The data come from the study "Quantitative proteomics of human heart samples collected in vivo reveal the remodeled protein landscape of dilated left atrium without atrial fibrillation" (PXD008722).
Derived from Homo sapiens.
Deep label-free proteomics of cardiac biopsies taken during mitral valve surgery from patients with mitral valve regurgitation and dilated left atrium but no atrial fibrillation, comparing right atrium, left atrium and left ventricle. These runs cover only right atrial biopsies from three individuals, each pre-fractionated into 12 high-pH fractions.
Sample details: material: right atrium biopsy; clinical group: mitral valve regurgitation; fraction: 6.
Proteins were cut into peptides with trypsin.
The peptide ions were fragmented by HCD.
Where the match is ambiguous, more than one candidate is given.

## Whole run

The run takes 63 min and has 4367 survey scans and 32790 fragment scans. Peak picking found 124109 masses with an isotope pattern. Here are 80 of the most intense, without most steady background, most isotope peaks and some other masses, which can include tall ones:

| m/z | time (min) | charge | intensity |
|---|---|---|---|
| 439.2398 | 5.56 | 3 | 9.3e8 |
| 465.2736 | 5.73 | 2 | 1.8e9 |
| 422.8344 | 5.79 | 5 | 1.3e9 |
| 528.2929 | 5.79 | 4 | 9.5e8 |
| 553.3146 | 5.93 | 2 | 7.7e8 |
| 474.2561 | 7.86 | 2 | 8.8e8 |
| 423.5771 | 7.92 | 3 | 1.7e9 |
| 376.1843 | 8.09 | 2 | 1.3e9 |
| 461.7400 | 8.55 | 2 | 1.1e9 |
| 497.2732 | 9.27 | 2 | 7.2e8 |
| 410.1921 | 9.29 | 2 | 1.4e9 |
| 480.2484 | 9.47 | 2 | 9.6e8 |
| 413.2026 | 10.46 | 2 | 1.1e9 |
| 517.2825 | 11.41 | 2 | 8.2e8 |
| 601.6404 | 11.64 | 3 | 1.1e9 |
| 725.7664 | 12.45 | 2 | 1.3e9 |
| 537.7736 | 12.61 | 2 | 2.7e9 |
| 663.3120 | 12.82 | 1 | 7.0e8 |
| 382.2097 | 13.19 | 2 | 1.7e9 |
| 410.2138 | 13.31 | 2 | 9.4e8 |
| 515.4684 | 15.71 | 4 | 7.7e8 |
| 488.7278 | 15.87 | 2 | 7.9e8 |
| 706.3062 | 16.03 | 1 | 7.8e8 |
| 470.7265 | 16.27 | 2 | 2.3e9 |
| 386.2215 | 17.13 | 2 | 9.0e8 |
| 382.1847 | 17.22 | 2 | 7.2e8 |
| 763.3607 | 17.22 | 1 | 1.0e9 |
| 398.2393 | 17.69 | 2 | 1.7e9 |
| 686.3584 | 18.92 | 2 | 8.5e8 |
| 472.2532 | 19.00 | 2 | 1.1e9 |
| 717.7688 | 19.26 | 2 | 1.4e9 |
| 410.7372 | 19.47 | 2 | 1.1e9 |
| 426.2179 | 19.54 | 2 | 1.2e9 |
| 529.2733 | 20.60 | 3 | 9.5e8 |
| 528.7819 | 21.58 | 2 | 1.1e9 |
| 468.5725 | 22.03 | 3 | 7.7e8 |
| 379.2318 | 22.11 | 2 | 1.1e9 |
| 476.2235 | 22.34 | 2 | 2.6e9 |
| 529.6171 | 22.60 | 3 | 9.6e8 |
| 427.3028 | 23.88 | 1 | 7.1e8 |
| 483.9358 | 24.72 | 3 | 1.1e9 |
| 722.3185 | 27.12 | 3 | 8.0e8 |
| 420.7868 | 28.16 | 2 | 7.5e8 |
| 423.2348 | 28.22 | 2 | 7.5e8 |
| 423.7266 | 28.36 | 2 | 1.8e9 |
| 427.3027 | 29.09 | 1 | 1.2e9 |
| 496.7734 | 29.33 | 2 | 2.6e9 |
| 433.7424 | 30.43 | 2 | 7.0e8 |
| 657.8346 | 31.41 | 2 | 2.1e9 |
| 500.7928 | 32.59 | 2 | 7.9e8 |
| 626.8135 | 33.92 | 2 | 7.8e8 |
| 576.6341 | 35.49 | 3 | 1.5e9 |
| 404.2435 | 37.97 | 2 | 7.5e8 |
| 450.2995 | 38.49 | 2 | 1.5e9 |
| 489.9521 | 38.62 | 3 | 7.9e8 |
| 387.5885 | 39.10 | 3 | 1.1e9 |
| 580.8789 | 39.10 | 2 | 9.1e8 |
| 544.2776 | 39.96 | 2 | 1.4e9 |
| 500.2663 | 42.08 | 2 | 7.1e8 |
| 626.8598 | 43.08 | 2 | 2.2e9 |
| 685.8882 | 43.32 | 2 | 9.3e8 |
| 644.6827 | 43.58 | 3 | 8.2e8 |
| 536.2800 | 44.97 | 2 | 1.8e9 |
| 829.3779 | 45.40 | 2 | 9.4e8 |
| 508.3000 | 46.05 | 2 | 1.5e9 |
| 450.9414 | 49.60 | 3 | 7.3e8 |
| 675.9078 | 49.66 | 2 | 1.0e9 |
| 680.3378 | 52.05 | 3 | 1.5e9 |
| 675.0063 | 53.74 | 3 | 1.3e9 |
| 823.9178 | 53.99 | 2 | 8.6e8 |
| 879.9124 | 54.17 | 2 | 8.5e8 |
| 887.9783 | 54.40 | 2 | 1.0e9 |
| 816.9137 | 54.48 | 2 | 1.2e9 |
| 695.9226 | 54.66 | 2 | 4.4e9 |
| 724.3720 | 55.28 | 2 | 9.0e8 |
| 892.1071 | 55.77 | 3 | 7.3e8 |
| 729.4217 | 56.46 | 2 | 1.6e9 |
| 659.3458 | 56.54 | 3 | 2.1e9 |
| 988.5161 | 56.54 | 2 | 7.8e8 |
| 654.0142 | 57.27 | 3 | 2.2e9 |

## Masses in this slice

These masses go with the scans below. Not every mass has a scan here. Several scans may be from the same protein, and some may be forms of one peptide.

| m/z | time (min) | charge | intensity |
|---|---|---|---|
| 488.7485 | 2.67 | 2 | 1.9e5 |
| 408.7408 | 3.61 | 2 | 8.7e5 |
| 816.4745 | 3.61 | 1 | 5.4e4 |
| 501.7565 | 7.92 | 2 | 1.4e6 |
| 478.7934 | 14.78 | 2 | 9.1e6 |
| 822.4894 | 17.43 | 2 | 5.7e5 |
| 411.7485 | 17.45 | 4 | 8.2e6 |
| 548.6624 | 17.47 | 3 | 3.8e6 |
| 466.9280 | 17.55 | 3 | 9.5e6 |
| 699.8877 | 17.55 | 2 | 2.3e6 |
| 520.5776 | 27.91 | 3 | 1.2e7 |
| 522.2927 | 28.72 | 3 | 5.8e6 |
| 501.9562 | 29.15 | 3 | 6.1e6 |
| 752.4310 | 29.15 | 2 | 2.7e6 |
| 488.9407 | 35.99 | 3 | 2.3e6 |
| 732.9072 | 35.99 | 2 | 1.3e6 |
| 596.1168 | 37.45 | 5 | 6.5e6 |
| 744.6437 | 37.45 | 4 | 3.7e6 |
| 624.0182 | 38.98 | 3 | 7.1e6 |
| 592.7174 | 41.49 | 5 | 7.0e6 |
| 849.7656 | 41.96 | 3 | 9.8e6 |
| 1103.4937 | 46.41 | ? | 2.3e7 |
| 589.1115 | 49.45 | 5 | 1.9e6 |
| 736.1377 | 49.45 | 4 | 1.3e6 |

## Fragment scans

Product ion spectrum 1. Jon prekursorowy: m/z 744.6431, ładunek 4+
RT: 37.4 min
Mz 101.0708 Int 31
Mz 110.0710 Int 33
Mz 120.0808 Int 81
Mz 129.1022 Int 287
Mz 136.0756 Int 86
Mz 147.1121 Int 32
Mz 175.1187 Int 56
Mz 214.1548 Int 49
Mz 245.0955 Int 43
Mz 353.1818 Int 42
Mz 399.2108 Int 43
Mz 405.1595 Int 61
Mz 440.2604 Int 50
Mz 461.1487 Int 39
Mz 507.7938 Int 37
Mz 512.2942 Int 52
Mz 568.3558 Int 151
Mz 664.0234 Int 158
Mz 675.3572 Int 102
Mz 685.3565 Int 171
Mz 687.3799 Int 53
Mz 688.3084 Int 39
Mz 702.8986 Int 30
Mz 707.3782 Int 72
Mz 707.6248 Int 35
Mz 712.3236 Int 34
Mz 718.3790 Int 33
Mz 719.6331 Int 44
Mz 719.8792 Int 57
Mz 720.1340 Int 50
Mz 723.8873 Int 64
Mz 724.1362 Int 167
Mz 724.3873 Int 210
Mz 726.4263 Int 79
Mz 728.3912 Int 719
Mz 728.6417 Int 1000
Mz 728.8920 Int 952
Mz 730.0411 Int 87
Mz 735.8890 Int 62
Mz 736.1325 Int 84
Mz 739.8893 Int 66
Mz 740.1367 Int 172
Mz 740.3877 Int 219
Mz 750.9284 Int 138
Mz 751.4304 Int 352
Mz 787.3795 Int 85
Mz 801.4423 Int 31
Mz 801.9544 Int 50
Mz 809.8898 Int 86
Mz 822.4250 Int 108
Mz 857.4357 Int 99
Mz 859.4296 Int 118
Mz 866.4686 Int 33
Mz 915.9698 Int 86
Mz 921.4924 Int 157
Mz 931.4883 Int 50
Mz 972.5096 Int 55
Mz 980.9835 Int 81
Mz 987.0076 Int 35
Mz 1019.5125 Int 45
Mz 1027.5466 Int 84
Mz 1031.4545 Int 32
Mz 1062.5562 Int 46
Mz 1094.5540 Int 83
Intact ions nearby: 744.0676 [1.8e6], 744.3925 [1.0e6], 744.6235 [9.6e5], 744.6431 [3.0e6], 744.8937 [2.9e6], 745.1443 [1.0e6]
What each peak is: 175.1187 y1 +R, 399.2108 y3 +HS, 512.2942 y4 +L, 675.3572 y5 +Y, 822.4250 y6 +F, 921.4924 y7 +V, 980.9835 y17 2+, 507.7938 b8 2+, 685.3565 b18 3+, 718.3790 b19 3+ +V, 702.8986 b12-NH3 2+, 101.0708 a1, 728.3912 precursor-CH4SO 4+, 739.8893 precursor-H2O 4+, 740.1367 precursor-NH3 4+, 110.0710 immonium H, 120.0808 immonium F, 136.0756 immonium Y, 728.6417 precursor-CH4SO 4+ isotope, 728.8920 precursor-CH4SO 4+ 2nd isotope, 740.3877 precursor-NH3 4+ isotope
Ranked matches:
1. QM[+15.9949]SLLLRRPPGREAYPGDVFYLHSR picked at isotope +1 (0.85)

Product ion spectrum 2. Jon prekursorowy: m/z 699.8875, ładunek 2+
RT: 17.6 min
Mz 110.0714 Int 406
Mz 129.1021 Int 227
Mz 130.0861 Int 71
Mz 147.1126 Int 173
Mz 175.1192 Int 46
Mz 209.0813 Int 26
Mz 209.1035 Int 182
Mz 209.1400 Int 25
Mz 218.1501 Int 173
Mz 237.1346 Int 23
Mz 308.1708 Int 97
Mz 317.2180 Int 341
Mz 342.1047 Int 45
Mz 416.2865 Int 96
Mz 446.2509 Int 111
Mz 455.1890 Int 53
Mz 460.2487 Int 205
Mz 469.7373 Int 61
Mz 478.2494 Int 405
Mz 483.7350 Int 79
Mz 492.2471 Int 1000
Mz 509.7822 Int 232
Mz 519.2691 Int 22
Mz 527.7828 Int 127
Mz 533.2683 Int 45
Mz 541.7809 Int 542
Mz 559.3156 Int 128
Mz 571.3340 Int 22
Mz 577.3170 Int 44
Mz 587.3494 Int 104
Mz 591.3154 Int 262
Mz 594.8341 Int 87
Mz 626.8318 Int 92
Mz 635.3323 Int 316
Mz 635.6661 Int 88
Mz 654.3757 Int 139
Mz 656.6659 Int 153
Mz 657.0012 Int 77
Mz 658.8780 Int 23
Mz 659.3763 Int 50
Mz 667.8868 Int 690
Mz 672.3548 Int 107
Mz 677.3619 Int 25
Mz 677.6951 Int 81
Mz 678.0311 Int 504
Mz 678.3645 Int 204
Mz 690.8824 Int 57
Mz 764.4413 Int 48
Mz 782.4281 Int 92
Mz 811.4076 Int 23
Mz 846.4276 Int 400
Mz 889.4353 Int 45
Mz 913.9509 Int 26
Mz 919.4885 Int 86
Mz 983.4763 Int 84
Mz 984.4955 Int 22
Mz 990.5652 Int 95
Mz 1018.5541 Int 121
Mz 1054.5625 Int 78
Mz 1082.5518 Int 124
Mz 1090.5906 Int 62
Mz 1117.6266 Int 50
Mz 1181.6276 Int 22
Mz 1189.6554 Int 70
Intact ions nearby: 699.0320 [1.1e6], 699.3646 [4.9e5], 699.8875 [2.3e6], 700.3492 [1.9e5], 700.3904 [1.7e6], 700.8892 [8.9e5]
What each peak is: 147.1126 y1 +K, 218.1501 y2 +A, 317.2180 y3 +V, 416.2865 y4 +V, 764.4413 y7 +PNH, 635.3323 b5, 846.4276 b7 +PN, 492.2471 b8 2+ +H, 1082.5518 b9 +V, 541.7809 b9 2+, 1181.6276 b10 +V, 591.3154 b10 2+, 626.8318 b11 2+ +A, 129.1021 y1-H2O, 130.0861 y1-NH3, 571.3340 b5-CH4SO, 782.4281 b7-CH4SO, 919.4885 b8-CH4SO, 483.7350 b8-NH3 2+, 1018.5541 b9-CH4SO, 533.2683 b9-NH3 2+, 1117.6266 b10-CH4SO, 1054.5625 a9, 667.8868 precursor-CH4SO 2+, 690.8824 precursor-H2O 2+, 209.1400 internal HV-CO, 237.1346 internal HV, 110.0714 immonium H
Ranked matches:
1. M[+15.9949]RIFAPNHVVAK (0.99)

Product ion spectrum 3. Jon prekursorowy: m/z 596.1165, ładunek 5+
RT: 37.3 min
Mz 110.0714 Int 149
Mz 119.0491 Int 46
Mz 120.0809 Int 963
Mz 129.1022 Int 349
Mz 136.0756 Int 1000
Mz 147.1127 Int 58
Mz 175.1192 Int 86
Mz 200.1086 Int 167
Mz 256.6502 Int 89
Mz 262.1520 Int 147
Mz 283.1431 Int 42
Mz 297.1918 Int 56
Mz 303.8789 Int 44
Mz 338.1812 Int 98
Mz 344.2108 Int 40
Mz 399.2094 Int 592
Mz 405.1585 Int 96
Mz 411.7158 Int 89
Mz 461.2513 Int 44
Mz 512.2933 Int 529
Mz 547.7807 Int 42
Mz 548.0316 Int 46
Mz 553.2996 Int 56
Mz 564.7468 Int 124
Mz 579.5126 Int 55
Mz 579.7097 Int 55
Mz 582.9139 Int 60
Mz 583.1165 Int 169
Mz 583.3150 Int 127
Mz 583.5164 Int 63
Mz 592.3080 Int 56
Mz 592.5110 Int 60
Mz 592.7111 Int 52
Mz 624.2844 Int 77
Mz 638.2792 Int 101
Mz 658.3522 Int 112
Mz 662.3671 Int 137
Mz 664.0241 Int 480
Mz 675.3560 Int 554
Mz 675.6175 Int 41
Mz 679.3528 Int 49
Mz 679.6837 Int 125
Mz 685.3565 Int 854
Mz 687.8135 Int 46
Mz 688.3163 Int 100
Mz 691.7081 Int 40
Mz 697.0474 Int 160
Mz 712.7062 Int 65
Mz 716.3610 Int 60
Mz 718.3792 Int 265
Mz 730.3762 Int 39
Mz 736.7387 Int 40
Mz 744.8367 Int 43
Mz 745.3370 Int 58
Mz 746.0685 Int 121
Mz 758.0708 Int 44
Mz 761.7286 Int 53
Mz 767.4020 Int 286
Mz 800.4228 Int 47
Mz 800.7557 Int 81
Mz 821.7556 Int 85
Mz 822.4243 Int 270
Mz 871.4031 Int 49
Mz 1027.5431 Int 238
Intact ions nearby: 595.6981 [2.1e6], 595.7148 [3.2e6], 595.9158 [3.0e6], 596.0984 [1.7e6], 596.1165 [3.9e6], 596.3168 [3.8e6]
What each peak is: 175.1192 y1 +R, 262.1520 y2 +S, 399.2094 y3 +H, 200.1086 y3 2+, 512.2933 y4 +L, 256.6502 y4 2+, 675.3560 y5 +Y, 338.1812 y5 2+, 822.4243 y6 +F, 411.7158 y6 2+, 461.2513 y7 2+ +V, 685.3565 b18 3+, 718.3792 b19 3+ +V, 767.4020 b20 3+ +F, 821.7556 b21 3+ +Y, 582.9139 precursor-CH4SO 5+, 592.3080 precursor-NH3 5+, 110.0714 immonium H, 120.0809 immonium F, 136.0756 immonium Y, 583.1165 precursor-CH4SO 5+ isotope, 583.3150 precursor-CH4SO 5+ 2nd isotope, 583.5164 precursor-CH4SO 5+ 3rd isotope, 592.5110 precursor-NH3 5+ isotope, 592.7111 precursor-NH3 5+ 2nd isotope
Ranked matches:
1. QM[+15.9949]SLLLRRPPGREAYPGDVFYLHSR picked at isotope +2 (0.50)
2. QMSLLLRRPPGREAYP[+15.9949]GDVFYLHSR picked at isotope +2 (0.20)
3. QMSLLLRRPP[+15.9949]GREAYPGDVFYLHSR picked at isotope +2 (0.20)
The fragments leave the site open.

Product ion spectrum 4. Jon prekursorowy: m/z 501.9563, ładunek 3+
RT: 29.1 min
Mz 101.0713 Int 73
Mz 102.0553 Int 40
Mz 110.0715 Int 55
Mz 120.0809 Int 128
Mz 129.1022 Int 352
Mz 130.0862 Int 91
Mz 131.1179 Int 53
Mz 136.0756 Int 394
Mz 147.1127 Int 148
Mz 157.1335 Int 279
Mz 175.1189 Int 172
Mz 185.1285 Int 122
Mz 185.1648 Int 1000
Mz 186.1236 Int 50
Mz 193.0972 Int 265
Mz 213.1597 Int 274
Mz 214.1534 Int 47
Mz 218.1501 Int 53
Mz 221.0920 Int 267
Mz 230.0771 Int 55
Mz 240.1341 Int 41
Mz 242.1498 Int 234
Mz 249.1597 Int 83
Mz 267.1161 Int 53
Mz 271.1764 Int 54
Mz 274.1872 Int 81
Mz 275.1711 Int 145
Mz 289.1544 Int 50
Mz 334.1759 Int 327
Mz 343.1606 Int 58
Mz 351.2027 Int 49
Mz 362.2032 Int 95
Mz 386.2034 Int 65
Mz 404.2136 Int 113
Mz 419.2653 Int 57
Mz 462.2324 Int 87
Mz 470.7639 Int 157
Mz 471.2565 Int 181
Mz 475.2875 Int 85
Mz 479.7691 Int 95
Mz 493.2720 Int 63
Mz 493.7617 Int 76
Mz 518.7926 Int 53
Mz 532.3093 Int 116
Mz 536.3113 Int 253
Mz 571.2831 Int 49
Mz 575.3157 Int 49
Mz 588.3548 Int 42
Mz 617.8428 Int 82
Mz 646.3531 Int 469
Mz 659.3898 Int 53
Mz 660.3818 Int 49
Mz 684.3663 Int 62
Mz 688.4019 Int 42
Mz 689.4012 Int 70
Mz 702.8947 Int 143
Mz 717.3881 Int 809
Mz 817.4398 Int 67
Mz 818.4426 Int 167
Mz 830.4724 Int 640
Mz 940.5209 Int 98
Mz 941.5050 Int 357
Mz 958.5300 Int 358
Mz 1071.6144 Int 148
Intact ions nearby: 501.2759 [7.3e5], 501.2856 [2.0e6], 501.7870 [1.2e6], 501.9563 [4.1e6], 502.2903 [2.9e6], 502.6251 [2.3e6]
What each peak is: 147.1127 y1 +K, 218.1501 y2 +A, 275.1711 y3 +G, 404.2136 y4 +E, 532.3093 y5 +K, 717.3881 y7 +GQ, 830.4724 y8 +L, 958.5300 y9 +Q, 479.7691 y9 2+, 1071.6144 y10 +I, 536.3113 y10 2+, 617.8428 y11 2+ +Y, 646.3531 y12 2+ +G, 702.8947 y13 2+ +L, 213.1597 b2 +VL, 129.1022 y1-H2O, 130.0862 y1-NH3, 386.2034 y4-H2O, 940.5209 y9-H2O, 941.5050 y9-NH3, 470.7639 y9-H2O 2+, 471.2565 y9-NH3 2+, 185.1648 a2, 193.0972 internal GY-CO, 214.1534 internal IQ-CO, 221.0920 internal GY, 242.1498 internal IQ, 334.1759 internal LGY, 462.2324 internal GYIQ, 101.0713 immonium Q, 102.0553 immonium E, 136.0756 immonium Y
Ranked matches:
1. VLGYIQLGQKEGAK (0.99)

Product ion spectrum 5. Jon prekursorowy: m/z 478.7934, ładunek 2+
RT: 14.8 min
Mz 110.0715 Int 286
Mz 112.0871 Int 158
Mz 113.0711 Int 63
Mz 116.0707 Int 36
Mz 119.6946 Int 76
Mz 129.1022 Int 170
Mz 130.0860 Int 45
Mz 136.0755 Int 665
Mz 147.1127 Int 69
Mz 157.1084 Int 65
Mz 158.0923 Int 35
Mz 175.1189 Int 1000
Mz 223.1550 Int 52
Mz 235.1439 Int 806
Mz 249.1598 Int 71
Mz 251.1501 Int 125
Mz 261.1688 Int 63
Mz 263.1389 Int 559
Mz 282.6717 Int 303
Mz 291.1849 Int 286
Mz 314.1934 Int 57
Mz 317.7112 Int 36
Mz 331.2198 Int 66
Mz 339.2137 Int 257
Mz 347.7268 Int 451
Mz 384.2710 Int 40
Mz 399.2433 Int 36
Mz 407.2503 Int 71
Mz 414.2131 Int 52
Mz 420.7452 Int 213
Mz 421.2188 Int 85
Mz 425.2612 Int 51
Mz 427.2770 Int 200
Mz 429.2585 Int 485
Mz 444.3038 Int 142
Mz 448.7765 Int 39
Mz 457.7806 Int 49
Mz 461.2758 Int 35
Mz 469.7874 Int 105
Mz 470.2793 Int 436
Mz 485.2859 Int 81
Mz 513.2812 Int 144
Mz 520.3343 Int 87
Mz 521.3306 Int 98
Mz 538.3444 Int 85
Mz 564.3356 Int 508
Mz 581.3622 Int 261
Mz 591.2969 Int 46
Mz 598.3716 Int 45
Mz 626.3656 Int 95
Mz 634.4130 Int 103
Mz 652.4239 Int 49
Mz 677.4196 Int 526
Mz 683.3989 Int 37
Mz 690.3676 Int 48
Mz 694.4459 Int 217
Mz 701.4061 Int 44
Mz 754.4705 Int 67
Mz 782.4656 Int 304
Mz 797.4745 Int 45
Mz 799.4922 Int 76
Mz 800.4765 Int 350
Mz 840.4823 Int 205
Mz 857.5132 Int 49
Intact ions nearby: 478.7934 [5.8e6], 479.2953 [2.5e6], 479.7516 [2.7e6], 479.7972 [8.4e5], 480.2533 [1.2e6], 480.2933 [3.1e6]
What each peak is: 175.1189 y1 +R, 331.2198 y2 +R, 444.3038 y3 +L, 581.3622 y4 +H, 291.1849 y4 2+, 694.4459 y5 +L, 347.7268 y5 2+, 857.5132 y6 +Y, 429.2585 y6 2+, 263.1389 b2 +VY, 513.2812 b4 +LH, 626.3656 b5 +L, 782.4656 b6 +R, 157.1084 y1-H2O, 158.0923 y1-NH3, 314.1934 y2-NH3, 427.2770 y3-NH3, 564.3356 y4-NH3, 282.6717 y4-NH3 2+, 677.4196 y5-NH3, 339.2137 y5-NH3 2+, 840.4823 y6-NH3, 420.7452 y6-NH3 2+, 235.1439 a2, 485.2859 a4, 598.3716 a5, 754.4705 a6, 469.7874 precursor-H2O 2+, 470.2793 precursor-NH3 2+, 223.1550 internal LH-CO, 251.1501 internal LH, 407.2503 internal HLR, 414.2131 internal YLH, 520.3343 internal LHLR, 110.0715 immonium H, 112.0871 immonium R-NH3, 136.0755 immonium Y
Ranked matches:
1. VYLHLRR (0.99)

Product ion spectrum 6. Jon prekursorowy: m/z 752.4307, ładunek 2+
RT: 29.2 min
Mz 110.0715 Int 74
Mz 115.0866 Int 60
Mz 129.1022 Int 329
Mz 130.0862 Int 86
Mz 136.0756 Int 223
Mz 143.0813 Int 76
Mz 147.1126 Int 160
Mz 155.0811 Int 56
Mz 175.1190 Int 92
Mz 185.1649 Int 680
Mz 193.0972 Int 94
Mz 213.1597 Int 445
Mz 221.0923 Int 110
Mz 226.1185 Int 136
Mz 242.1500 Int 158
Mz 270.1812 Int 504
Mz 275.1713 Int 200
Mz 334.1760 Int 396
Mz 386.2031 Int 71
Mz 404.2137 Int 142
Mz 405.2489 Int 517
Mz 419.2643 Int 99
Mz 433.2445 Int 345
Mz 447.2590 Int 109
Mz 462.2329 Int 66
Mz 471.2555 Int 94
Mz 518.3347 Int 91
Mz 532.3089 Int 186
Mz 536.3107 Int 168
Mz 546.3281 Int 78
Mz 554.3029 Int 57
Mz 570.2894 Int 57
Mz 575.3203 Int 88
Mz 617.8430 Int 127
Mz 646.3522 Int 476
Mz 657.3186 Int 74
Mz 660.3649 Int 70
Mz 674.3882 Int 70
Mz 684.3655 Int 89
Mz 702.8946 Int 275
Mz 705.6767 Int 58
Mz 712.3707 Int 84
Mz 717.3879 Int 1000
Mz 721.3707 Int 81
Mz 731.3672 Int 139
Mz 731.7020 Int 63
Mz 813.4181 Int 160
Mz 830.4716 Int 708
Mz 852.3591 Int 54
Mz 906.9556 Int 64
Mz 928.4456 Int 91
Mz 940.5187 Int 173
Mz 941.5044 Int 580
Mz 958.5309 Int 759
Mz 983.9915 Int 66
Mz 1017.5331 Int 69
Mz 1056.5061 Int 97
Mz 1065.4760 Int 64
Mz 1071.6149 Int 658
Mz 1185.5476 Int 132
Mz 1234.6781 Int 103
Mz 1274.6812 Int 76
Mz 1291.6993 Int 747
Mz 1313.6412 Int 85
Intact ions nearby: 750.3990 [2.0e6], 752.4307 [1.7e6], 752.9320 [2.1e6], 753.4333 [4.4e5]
The same neutral mass as scan 4, in a different charge state and at about the same time. The peaks in common include that scan's y7, y8, y9, y10, y10 2+, y11 2+, y12 2+ and y13 2+.
What each peak is: 147.1126 y1 +K, 275.1713 y3 +GA, 404.2137 y4 +E, 532.3089 y5 +K, 660.3649 y6 +Q, 717.3879 y7 +G, 830.4716 y8 +L, 958.5309 y9 +Q, 1071.6149 y10 +I, 536.3107 y10 2+, 1234.6781 y11 +Y, 617.8430 y11 2+, 1291.6993 y12 +G, 646.3522 y12 2+, 702.8946 y13 2+ +L, 213.1597 b2 +VL, 270.1812 b3 +G, 433.2445 b4 +Y, 546.3281 b5 +I, 674.3882 b6 +Q, 129.1022 y1-H2O, 130.0862 y1-NH3, 386.2031 y4-H2O, 940.5187 y9-H2O, 941.5044 y9-NH3, 471.2555 y9-NH3 2+, 1274.6812 y12-NH3, 185.1649 a2, 405.2489 a4, 518.3347 a5, 193.0972 internal GY-CO, 221.0923 internal GY, 242.1500 internal IQ, 334.1760 internal LGY, 447.2590 internal LGYI, 462.2329 internal GYIQ, 136.0756 immonium Y
Ranked matches:
1. VLGYIQLGQKEGAK (0.99)

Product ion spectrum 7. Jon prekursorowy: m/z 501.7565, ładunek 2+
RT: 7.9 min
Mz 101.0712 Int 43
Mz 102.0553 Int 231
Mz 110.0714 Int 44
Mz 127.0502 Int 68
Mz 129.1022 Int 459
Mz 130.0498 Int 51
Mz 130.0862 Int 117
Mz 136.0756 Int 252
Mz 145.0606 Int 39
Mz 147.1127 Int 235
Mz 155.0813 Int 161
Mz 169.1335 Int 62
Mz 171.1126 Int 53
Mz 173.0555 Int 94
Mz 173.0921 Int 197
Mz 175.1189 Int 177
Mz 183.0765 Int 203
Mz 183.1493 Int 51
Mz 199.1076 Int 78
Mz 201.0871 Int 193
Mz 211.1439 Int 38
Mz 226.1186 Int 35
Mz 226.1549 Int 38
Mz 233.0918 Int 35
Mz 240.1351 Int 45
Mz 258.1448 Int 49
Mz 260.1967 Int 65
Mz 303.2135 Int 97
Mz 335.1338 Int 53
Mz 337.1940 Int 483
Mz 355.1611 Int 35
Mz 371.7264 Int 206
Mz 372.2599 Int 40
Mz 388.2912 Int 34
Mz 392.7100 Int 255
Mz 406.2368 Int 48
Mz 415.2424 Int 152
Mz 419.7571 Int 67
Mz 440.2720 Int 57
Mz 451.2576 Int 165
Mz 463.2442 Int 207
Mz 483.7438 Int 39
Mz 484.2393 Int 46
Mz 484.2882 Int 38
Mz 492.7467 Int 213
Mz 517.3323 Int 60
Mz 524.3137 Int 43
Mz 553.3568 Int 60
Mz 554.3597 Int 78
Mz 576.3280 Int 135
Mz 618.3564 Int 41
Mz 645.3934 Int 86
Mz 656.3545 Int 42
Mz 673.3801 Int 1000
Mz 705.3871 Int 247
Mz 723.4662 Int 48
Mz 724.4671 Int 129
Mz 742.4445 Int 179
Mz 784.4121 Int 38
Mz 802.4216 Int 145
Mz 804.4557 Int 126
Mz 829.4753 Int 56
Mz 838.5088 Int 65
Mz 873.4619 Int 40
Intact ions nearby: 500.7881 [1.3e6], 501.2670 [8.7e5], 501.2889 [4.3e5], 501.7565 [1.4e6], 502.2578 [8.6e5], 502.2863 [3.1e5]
What each peak is: 175.1189 y1 +R, 303.2135 y2 +K, 463.2442 y3 +C[+57.0215], 576.3280 y4 +L, 673.3801 y5 +P, 337.1940 y5 2+, 802.4216 y6 +E, 873.4619 y7 +A, 201.0871 b2 +EA, 656.3545 y5-NH3, 784.4121 y6-H2O, 392.7100 y6-H2O 2+, 183.0765 b2-H2O, 102.0553 a1, 173.0921 a2, 492.7467 precursor-H2O 2+, 183.1493 internal PL-CO, 211.1439 internal PL
Ranked matches:
1. EAEPLC[+57.0215]KR (0.99)
Apparently also in the isolation window: YNGLIHRK (2+, m/z 500.79): 147.1127 y1, 335.1338 b3, 440.2720 y3, 553.3568 y4, 723.4662 y6

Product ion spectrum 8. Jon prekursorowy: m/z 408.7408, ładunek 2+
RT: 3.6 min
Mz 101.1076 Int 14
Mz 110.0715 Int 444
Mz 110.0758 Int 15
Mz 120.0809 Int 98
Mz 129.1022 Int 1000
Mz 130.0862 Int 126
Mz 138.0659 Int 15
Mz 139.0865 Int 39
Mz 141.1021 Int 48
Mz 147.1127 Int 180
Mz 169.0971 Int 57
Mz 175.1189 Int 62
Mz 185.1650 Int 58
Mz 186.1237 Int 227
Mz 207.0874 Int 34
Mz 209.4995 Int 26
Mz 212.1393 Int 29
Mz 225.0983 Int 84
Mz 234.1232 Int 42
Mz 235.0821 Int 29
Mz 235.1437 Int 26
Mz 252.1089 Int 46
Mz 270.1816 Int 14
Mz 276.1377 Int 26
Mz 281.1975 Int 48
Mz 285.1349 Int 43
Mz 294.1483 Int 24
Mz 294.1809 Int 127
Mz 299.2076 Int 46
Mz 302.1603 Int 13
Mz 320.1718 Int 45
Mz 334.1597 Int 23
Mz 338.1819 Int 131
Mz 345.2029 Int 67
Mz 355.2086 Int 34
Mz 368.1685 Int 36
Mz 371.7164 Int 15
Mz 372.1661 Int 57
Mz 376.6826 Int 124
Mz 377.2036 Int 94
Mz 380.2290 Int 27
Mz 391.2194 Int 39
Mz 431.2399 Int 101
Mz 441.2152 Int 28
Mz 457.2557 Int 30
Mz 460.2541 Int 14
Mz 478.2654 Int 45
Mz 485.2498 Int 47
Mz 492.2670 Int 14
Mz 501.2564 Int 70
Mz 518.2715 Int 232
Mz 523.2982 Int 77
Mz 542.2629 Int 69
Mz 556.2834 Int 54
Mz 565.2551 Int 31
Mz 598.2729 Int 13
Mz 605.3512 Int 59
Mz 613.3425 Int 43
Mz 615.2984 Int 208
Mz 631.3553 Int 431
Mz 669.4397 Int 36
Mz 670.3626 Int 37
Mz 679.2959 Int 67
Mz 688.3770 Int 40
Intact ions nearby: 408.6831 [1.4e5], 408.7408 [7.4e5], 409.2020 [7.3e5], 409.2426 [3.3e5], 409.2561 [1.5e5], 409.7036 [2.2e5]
What each peak is: 147.1127 y1 +K, 294.1809 y2 +F, 431.2399 y3 +H, 518.2715 y4 +S, 631.3553 y5 +I, 380.2290 y6 2+ +K, 186.1237 b2 +GK, 299.2076 b3 +I, 523.2982 b5 +SH, 670.3626 b6 +F, 129.1022 y1-H2O, 130.0862 y1-NH3, 613.3425 y5-H2O, 371.7164 y6-NH3 2+, 169.0971 b2-NH3, 281.1975 b3-H2O, 207.0874 internal SH-H2O, 225.0983 internal SH, 285.1349 internal HF, 320.1718 internal ISH-H2O, 338.1819 internal ISH, 372.1661 internal SHF, 485.2498 internal ISHF, 101.1076 immonium K, 110.0715 immonium H, 120.0809 immonium F
Ranked matches:
1. GKISHFK (0.90)

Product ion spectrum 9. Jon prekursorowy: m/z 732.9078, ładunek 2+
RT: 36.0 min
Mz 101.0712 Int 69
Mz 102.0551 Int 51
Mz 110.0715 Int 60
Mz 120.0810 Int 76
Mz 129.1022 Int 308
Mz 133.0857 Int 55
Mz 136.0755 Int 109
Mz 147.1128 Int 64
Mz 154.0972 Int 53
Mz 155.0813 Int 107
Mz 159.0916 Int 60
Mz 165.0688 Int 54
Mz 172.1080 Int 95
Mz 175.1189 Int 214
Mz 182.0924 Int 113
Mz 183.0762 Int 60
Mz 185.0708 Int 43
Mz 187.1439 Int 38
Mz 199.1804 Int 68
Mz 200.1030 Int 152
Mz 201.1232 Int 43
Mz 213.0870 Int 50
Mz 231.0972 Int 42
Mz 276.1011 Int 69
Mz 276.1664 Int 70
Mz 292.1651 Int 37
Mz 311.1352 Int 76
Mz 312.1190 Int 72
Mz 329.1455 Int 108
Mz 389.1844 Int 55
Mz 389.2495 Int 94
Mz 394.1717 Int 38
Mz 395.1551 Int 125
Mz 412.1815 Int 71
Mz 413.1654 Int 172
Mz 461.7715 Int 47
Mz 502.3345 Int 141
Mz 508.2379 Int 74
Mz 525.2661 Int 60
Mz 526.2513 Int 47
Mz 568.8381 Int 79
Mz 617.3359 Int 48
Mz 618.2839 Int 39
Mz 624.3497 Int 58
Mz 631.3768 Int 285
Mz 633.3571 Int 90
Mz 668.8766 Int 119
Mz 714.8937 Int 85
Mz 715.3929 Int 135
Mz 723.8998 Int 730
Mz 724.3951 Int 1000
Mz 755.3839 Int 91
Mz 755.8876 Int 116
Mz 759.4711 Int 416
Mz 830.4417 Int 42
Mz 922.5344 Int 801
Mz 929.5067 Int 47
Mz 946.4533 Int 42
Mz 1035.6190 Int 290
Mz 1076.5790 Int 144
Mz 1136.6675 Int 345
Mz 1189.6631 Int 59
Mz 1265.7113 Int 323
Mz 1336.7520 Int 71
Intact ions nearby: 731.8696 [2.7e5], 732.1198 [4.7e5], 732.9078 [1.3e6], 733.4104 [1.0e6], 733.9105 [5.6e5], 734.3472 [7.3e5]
What each peak is: 175.1189 y1 +R, 276.1664 y2 +T, 389.2495 y3 +L, 502.3345 y4 +I, 631.3768 y5 +E, 759.4711 y6 +K, 922.5344 y7 +Y, 461.7715 y7 2+, 1035.6190 y8 +L, 1136.6675 y9 +T, 568.8381 y9 2+, 1265.7113 y10 +E, 633.3571 y10 2+, 1336.7520 y11 +A, 668.8766 y11 2+, 200.1030 b2 +QA, 329.1455 b3 +E, 624.3497 y10-H2O 2+, 182.0924 b2-H2O, 183.0762 b2-NH3, 311.1352 b3-H2O, 312.1190 b3-NH3, 412.1815 b4-H2O, 413.1654 b4-NH3, 525.2661 b5-H2O, 526.2513 b5-NH3, 946.4533 b8-NH3, 101.0712 a1, 172.1080 a2, 723.8998 precursor-H2O 2+, 724.3951 precursor-NH3 2+, 213.0870 internal ET-H2O, 231.0972 internal ET, 292.1651 internal YK, 102.0551 immonium E, 136.0755 immonium Y
Ranked matches:
1. QAETLYKEILTR (0.99)

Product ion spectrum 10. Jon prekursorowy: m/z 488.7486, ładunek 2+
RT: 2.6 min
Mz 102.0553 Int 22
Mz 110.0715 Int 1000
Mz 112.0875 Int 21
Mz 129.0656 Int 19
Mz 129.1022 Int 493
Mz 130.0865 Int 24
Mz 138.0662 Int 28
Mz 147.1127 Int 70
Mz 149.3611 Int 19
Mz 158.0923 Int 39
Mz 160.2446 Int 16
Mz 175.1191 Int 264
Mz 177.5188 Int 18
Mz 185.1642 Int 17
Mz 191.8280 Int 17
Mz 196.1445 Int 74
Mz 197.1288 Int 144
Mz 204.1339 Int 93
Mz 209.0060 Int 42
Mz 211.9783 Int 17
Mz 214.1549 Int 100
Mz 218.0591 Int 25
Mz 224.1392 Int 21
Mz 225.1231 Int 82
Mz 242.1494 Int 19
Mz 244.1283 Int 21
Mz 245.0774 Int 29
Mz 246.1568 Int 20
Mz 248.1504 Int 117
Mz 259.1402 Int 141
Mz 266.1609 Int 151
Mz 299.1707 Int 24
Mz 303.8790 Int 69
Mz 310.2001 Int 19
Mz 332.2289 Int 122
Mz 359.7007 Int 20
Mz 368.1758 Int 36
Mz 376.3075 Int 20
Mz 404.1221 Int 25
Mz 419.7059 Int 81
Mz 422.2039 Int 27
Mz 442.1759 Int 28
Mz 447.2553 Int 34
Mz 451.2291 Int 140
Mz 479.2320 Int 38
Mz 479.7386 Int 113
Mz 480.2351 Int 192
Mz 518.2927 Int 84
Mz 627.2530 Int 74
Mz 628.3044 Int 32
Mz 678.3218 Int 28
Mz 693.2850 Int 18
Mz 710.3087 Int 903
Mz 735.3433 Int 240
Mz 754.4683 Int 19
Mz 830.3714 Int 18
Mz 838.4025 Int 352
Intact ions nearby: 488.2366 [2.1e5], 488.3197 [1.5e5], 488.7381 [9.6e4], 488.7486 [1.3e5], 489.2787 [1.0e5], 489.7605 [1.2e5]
What each peak is: 147.1127 y1 +K, 204.1339 y2 +G, 332.2289 y3 +K, 447.2553 y4 +D, 518.2927 y5 +A, 678.3218 y6 +C[+57.0215], 735.3433 y7 +G, 368.1758 y7 2+, 242.1494 b2 +QL, 299.1707 b3 +G, 129.1022 y1-H2O, 130.0865 y1-NH3, 224.1392 b2-H2O, 225.1231 b2-NH3, 442.1759 b4-NH3, 627.2530 b6-H2O, 214.1549 a2, 479.7386 precursor-H2O 2+, 480.2351 precursor-NH3 2+, 404.1221 internal GC[+57.0215]AD
Ranked matches:
1. QLGC[+57.0215]ADKGK (0.99)

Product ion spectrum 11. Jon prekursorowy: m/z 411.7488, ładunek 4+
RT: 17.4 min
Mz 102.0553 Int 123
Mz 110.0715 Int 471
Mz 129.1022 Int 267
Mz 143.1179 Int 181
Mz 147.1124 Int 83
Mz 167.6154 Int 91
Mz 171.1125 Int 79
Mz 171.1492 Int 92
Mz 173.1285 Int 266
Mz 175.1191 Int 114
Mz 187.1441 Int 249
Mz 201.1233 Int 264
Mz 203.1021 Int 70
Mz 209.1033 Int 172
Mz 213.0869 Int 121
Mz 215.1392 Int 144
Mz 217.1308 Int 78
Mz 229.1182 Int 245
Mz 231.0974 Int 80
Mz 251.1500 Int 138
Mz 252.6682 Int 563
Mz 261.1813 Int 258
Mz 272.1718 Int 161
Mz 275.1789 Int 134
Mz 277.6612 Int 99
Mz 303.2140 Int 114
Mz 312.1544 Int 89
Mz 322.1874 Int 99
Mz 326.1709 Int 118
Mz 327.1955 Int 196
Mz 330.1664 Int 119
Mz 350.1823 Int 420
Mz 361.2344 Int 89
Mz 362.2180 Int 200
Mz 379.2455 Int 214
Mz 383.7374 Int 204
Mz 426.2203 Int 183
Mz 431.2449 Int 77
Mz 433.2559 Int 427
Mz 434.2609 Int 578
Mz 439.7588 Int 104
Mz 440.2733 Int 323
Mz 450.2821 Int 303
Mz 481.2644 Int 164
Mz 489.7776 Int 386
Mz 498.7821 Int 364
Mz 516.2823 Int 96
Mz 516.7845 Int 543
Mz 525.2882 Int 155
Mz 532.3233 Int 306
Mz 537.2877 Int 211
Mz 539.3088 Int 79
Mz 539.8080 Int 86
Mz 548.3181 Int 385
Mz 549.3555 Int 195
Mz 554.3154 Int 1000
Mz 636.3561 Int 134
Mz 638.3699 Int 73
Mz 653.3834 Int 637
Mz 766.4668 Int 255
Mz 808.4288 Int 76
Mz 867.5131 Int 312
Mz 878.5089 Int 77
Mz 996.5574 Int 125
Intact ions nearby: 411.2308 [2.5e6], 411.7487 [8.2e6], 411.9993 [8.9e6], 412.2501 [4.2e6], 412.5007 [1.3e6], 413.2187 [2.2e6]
What each peak is: 147.1124 y1 +K, 303.2140 y2 +R, 440.2733 y3 +H, 554.3154 y4 +N, 277.6612 y4 2+, 653.3834 y5 +V, 327.1955 y5 2+, 766.4668 y6 +L, 383.7374 y6 2+, 867.5131 y7 +T, 434.2609 y7 2+, 996.5574 y8 +E, 498.7821 y8 2+, 548.3181 y9 2+ +V, 379.2455 b3 +KLH, 450.2821 b4 +A, 549.3555 b5 +V, 275.1789 b5 2+, 878.5089 b8 +VET, 439.7588 b8 2+, 129.1022 y1-H2O, 537.2877 y4-NH3, 636.3561 y5-NH3, 489.7776 y8-H2O 2+, 539.3088 y9-H2O 2+, 539.8080 y9-NH3 2+, 361.2344 b3-H2O, 362.2180 b3-NH3, 433.2559 b4-NH3, 217.1308 b4-NH3 2+, 532.3233 b5-NH3, 431.2449 b8-NH3 2+, 143.1179 internal AV-CO, 171.1125 internal AV, 187.1441 internal TL-CO, 201.1233 internal VE-CO, 203.1021 internal ET-CO, 209.1033 internal HA, 213.0869 internal ET-H2O, 215.1392 internal TL, 229.1182 internal VE, 231.0974 internal ET, 251.1500 internal LH, 312.1544 internal VET-H2O, 322.1874 internal LHA, 330.1664 internal VET, 102.0553 immonium E, 110.0715 immonium H
Ranked matches:
1. KLHAVVETLVNHRK (0.99)

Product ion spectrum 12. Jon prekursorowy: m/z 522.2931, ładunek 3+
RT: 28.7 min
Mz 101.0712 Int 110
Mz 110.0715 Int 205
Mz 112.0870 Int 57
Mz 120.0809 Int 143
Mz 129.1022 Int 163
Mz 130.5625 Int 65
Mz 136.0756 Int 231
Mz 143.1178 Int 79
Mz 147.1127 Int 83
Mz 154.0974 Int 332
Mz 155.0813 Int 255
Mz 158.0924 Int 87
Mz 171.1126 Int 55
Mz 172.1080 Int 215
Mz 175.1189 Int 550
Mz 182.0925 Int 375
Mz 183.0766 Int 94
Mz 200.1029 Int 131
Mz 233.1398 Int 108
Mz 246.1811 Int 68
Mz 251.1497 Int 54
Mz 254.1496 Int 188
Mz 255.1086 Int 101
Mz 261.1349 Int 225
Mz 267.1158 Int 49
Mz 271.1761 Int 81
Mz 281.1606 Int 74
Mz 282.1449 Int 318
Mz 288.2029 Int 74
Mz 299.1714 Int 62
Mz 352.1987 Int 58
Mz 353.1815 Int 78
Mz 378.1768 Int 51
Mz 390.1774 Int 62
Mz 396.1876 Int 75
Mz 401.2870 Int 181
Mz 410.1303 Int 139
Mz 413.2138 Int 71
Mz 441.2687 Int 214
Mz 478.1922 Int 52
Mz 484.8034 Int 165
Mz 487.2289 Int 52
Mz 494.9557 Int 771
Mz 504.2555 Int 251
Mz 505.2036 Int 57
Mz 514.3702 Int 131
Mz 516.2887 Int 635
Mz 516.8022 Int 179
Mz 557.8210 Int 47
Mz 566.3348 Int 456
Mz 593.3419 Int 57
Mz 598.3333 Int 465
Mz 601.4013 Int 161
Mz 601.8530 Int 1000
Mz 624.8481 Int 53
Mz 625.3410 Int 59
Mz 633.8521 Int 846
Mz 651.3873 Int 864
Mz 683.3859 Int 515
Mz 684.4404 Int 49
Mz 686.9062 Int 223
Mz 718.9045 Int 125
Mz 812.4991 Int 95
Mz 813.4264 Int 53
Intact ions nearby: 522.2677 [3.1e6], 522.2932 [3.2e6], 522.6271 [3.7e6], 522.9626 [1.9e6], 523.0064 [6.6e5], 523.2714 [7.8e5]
What each peak is: 175.1189 y1 +R, 288.2029 y2 +L, 401.2870 y3 +L, 514.3702 y4 +L, 601.4013 y5 +S, 516.8022 y8 2+ +RQM[+15.9949], 598.3333 y9 2+ +Y, 633.8521 y10 2+ +A, 683.3859 y11 2+ +V, 718.9045 y12 2+ +A, 200.1029 b2 +QA, 299.1714 b3 +V, 158.0924 y1-NH3, 684.4404 y6-CH4SO, 812.4991 y7-CH4SO, 484.8034 y8-CH4SO 2+, 566.3348 y9-CH4SO 2+, 601.8530 y10-CH4SO 2+, 624.8481 y10-H2O 2+, 625.3410 y10-NH3 2+, 651.3873 y11-CH4SO 2+, 686.9062 y12-CH4SO 2+, 182.0925 b2-H2O, 183.0766 b2-NH3, 281.1606 b3-H2O, 282.1449 b3-NH3, 352.1987 b4-H2O, 353.1815 b4-NH3, 101.0712 a1, 172.1080 a2, 271.1761 a3, 516.2887 precursor-H2O 3+, 143.1178 internal AV-CO, 171.1126 internal AV, 112.0870 immonium R-NH3, 136.0756 immonium Y
Ranked matches:
1. QAVAYRQM[+15.9949]SLLLR (0.99)

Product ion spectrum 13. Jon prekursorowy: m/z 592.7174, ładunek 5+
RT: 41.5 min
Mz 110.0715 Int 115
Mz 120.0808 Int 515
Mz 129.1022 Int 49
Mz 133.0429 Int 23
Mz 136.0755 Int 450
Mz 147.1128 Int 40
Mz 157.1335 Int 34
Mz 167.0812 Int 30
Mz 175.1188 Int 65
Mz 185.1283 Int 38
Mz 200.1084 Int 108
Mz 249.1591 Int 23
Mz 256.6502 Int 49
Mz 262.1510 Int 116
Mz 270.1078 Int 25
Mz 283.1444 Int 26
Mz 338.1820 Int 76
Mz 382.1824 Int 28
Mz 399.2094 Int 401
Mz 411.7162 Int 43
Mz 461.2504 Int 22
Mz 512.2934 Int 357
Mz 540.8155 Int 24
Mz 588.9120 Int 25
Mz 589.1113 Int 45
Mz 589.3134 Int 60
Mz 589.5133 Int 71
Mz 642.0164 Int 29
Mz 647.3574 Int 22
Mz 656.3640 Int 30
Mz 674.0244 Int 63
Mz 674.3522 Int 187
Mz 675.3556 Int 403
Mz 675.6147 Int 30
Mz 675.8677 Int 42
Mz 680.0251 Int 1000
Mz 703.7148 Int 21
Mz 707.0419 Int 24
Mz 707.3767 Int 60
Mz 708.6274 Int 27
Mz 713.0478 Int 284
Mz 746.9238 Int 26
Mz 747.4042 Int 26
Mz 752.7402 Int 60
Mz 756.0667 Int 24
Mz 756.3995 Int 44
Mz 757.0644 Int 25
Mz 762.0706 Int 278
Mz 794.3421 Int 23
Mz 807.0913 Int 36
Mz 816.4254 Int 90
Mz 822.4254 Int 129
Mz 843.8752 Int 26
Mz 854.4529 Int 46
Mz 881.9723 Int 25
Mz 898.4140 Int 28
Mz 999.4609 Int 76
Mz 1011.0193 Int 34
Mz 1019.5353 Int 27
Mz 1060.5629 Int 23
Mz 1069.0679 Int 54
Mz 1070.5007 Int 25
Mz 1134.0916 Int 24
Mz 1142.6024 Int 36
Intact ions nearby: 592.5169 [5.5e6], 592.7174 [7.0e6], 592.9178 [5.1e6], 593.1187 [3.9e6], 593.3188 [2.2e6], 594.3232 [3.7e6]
What each peak is: 175.1188 y1 +R, 262.1510 y2 +S, 399.2094 y3 +H, 200.1084 y3 2+, 512.2934 y4 +L, 256.6502 y4 2+, 675.3556 y5 +Y, 338.1820 y5 2+, 822.4254 y6 +F, 411.7162 y6 2+, 461.2504 y7 2+ +V, 1019.5353 b18 2+, 680.0251 b18 3+, 1069.0679 b19 2+ +V, 713.0478 b19 3+, 1142.6024 b20 2+ +F, 762.0706 b20 3+, 816.4254 b21 3+ +Y, 382.1824 y3-NH3, 1011.0193 b18-NH3 2+, 1060.5629 b19-NH3 2+, 1134.0916 b20-NH3 2+, 588.9120 precursor-H2O 5+, 589.1113 precursor-NH3 5+, 270.1078 internal PGD, 110.0715 immonium H, 120.0808 immonium F, 136.0755 immonium Y, 589.3134 precursor-NH3 5+ isotope, 589.5133 precursor-NH3 5+ 2nd isotope
Ranked matches:
1. QMSLLLRRPPGREAYPGDVFYLHSR picked at isotope +1 (0.90)

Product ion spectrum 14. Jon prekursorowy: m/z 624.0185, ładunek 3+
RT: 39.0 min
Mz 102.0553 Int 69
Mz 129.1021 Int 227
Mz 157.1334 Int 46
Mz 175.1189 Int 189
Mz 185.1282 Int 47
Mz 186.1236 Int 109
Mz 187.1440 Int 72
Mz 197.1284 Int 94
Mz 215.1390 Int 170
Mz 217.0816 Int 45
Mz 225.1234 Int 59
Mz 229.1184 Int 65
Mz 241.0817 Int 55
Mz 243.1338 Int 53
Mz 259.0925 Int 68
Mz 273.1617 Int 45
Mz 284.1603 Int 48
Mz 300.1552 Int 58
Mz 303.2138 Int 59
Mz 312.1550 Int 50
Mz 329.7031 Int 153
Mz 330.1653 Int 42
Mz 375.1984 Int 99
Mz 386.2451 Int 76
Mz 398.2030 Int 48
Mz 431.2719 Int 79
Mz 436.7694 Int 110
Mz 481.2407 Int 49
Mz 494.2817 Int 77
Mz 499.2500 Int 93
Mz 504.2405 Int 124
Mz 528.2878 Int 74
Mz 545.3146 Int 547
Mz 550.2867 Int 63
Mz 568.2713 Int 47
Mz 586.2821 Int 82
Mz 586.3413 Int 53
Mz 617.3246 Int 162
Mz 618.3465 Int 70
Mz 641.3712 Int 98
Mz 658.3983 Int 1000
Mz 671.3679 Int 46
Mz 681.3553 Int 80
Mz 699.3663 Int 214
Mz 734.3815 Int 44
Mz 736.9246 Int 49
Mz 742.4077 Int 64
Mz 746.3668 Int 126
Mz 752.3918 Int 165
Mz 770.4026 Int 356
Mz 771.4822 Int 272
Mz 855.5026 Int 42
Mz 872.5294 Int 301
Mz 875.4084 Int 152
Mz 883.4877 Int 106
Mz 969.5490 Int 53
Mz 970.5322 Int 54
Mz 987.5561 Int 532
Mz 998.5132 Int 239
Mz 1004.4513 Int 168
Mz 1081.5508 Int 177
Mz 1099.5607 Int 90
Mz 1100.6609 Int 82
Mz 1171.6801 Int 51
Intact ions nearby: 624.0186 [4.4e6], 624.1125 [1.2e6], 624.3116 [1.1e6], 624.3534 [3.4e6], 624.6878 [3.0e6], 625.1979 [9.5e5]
What each peak is: 175.1189 y1 +R, 303.2138 y2 +K, 431.2719 y3 +Q, 545.3146 y4 +N, 273.1617 y4 2+, 658.3983 y5 +I, 329.7031 y5 2+, 771.4822 y6 +I, 386.2451 y6 2+, 872.5294 y7 +T, 436.7694 y7 2+, 987.5561 y8 +D, 494.2817 y8 2+, 1171.6801 y10 +AI, 586.3413 y10 2+, 736.9246 y13 2+ +TSI, 398.2030 b4, 499.2500 b5 +T, 586.2821 b6 +S, 699.3663 b7 +I, 770.4026 b8 +A, 883.4877 b9 +I, 998.5132 b10 +D, 1099.5607 b11 +T, 550.2867 b11 2+, 528.2878 y4-NH3, 641.3712 y5-NH3, 855.5026 y7-NH3, 969.5490 y8-H2O, 970.5322 y8-NH3, 481.2407 b5-H2O, 568.2713 b6-H2O, 681.3553 b7-H2O, 752.3918 b8-H2O, 1081.5508 b11-H2O, 671.3679 a7, 742.4077 a8, 618.3465 precursor-NH3 3+, 157.1334 internal IA-CO, 185.1282 internal IA, 186.1236 internal GK, 187.1440 internal TI-CO, 197.1284 internal TI-H2O, 215.1390 internal TI, 217.0816 internal DT, 229.1184 internal ID, 300.1552 internal AID, 312.1550 internal IDT-H2O, 330.1653 internal IDT
Ranked matches:
1. [-17.0265]-QTGKTSIAIDTIINQKR (0.99)

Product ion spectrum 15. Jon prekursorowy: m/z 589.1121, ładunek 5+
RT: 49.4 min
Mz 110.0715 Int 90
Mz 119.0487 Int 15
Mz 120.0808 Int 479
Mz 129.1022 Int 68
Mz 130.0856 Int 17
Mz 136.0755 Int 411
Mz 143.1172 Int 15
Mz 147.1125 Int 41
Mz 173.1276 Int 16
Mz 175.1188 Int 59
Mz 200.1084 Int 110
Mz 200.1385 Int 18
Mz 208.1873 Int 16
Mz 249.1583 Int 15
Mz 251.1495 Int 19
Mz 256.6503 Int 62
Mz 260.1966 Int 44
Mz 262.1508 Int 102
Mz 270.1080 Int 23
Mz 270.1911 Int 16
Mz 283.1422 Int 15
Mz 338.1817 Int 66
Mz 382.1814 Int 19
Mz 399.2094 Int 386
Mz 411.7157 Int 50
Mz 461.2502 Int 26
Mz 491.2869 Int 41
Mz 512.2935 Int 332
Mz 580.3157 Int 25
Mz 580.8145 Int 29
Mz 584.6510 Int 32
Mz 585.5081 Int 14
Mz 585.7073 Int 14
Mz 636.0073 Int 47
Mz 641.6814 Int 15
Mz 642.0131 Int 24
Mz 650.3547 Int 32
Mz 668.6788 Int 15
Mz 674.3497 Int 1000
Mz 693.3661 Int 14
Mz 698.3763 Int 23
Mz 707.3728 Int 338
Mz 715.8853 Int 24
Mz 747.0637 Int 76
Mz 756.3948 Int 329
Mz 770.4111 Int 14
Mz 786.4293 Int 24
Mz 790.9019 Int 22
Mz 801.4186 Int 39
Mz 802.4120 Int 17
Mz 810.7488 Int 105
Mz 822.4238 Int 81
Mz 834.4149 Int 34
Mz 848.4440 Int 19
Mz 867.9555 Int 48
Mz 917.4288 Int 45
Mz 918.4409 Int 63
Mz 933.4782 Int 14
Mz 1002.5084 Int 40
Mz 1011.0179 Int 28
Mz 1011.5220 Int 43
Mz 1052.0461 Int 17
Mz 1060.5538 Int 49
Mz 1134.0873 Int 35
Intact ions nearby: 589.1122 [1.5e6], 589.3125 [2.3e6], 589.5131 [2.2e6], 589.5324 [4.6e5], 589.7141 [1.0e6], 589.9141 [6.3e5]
What each peak is: 175.1188 y1 +R, 262.1508 y2 +S, 399.2094 y3 +H, 200.1084 y3 2+, 512.2935 y4 +L, 256.6503 y4 2+, 338.1817 y5 2+ +Y, 822.4238 y6 +F, 411.7157 y6 2+, 461.2502 y7 2+ +V, 491.2869 b8 2+, 584.6510 b15 3+, 636.0073 b17 3+ +PG, 1011.0179 b18 2+ +D, 674.3497 b18 3+, 1060.5538 b19 2+ +V, 707.3728 b19 3+, 1134.0873 b20 2+ +F, 756.3948 b20 3+, 810.7488 b21 3+ +Y, 848.4440 b22 3+ +L, 382.1814 y3-NH3, 786.4293 b14-NH3 2+, 867.9555 b15-NH3 2+, 1002.5084 b18-NH3 2+, 1052.0461 b19-NH3 2+, 585.5081 precursor-H2O 5+, 585.7073 precursor-NH3 5+, 251.1495 internal LH, 270.1080 internal PGD, 270.1911 internal LR, 110.0715 immonium H, 120.0808 immonium F, 136.0755 immonium Y, 1011.5220 b18 2+ isotope
Ranked matches:
1. [-17.0265]-QMSLLLRRPPGREAYPGDVFYLHSR (0.90)

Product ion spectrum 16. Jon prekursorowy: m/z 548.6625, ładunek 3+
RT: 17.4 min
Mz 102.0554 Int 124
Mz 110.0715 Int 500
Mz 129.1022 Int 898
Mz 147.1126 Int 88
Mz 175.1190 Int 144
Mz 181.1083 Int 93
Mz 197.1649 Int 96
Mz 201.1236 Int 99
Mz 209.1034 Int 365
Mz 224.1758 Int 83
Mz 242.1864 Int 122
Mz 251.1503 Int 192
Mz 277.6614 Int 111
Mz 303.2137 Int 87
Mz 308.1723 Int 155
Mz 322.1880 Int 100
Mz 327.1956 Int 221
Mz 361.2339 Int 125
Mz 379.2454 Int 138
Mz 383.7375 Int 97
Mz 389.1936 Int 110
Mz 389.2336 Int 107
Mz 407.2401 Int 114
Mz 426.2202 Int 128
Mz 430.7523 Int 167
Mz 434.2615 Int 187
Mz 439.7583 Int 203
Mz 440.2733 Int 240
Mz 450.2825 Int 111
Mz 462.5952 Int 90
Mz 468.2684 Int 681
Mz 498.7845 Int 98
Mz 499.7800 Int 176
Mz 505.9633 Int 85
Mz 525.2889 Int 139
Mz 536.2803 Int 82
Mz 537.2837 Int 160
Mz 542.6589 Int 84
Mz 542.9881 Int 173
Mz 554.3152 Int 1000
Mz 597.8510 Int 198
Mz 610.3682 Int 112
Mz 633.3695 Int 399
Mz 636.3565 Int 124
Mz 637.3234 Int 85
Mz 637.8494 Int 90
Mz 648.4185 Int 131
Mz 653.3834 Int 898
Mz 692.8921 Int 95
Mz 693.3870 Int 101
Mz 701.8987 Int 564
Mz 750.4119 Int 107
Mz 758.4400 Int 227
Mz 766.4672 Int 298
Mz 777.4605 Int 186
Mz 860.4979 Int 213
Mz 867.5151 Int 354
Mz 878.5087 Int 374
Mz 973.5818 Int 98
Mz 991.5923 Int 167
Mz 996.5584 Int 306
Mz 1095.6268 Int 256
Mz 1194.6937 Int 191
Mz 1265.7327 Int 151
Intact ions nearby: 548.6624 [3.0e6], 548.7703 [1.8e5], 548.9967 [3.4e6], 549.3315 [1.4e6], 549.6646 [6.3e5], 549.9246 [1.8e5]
Same neutral mass as scan 11, at another charge and at about the same time. The peaks in common include scan 11's y5, y5 2+, y6, y6 2+, y7, y7 2+, y8 and y8 2+.
What each peak is: 147.1126 y1 +K, 303.2137 y2 +R, 440.2733 y3 +H, 554.3152 y4 +N, 277.6614 y4 2+, 653.3834 y5 +V, 327.1956 y5 2+, 766.4672 y6 +L, 383.7375 y6 2+, 867.5151 y7 +T, 434.2615 y7 2+, 996.5584 y8 +E, 498.7845 y8 2+, 1095.6268 y9 +V, 1194.6937 y10 +V, 597.8510 y10 2+, 1265.7327 y11 +A, 633.3695 y11 2+, 701.8987 y12 2+ +H, 468.2684 y12 3+, 758.4400 y13 2+ +L, 505.9633 y13 3+, 242.1864 b2 +KL, 379.2454 b3 +H, 450.2825 b4 +A, 648.4185 b6 +VV, 777.4605 b7 +E, 389.2336 b7 2+, 878.5087 b8 +T, 439.7583 b8 2+, 991.5923 b9 +L, 129.1022 y1-H2O, 537.2837 y4-NH3, 636.3565 y5-NH3, 692.8921 y12-H2O 2+, 693.3870 y12-NH3 2+, 224.1758 b2-H2O, 361.2339 b3-H2O, 860.4979 b8-H2O, 430.7523 b8-H2O 2+, 973.5818 b9-H2O, 542.6589 precursor-H2O 3+, 542.9881 precursor-NH3 3+, 181.1083 internal HA-CO, 209.1034 internal HA, 251.1503 internal LH, 308.1723 internal HAV, 322.1880 internal LHA, 407.2401 internal HAVV, 102.0554 immonium E, 110.0715 immonium H
Ranked matches:
1. KLHAVVETLVNHRK (0.99)

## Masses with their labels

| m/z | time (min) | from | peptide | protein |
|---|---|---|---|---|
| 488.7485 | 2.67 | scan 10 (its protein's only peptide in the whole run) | QLGC[+57.0215]ADKGK | CD163 (rests on one peptide) |
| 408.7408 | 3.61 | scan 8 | GKISHFK | - |
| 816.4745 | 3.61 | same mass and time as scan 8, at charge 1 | GKISHFK | - |
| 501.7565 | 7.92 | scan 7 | EAEPLC[+57.0215]KR | KLC1 (or a close relative) |
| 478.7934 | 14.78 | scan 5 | VYLHLRR | USP5 |
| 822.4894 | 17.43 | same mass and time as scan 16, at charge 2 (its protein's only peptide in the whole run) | KLHAVVETLVNHRK | SNX1 (rests on one peptide) |
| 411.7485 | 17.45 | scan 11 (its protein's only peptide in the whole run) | KLHAVVETLVNHRK | SNX1 (rests on one peptide) |
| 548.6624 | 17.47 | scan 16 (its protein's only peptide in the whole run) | KLHAVVETLVNHRK | SNX1 (rests on one peptide) |
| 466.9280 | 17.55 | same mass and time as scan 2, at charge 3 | M[+15.9949]RIFAPNHVVAK | RPL18A |
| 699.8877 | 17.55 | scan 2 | M[+15.9949]RIFAPNHVVAK | RPL18A |
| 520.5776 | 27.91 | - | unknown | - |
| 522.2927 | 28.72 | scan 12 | QAVAYRQM[+15.9949]SLLLR | ATP5F1A |
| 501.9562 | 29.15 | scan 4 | VLGYIQLGQKEGAK | ALDH1B1 |
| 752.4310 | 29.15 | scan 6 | VLGYIQLGQKEGAK | ALDH1B1 |
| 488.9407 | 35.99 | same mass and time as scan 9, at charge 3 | QAETLYKEILTR | KLC1 |
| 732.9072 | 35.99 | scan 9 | QAETLYKEILTR | KLC1 |
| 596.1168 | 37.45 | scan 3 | QM[+15.9949]SLLLRRPPGREAYPGDVFYLHSR picked at isotope +2 (site uncertain) | ATP5F1A |
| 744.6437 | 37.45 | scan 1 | QM[+15.9949]SLLLRRPPGREAYPGDVFYLHSR picked at isotope +1 | ATP5F1A |
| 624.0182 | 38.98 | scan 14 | [-17.0265]-QTGKTSIAIDTIINQKR | ATP5F1A |
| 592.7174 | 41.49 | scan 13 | QMSLLLRRPPGREAYPGDVFYLHSR picked at isotope +1 | ATP5F1A |
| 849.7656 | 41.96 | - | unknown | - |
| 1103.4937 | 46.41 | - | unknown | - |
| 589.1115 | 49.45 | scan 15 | [-17.0265]-QMSLLLRRPPGREAYPGDVFYLHSR | ATP5F1A |
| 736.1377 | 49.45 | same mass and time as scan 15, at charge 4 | [-17.0265]-QMSLLLRRPPGREAYPGDVFYLHSR | ATP5F1A |

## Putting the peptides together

- Scans 1, 3, 12, 13, 14 and 15: 3 peptides of ATP synthase F(1) complex subunit alpha, mitochondrial (ATP5F1A, P25705). These scans cover residues 215-231 and 317-347 of its 553 residues.
- Scans 7 and 9: 2 peptides of Kinesin light chain 1 (KLC1, Q07866). These scans cover residues 315-322 and 399-410 of its 573 residues. 1 of the peptides could also come from a close relative.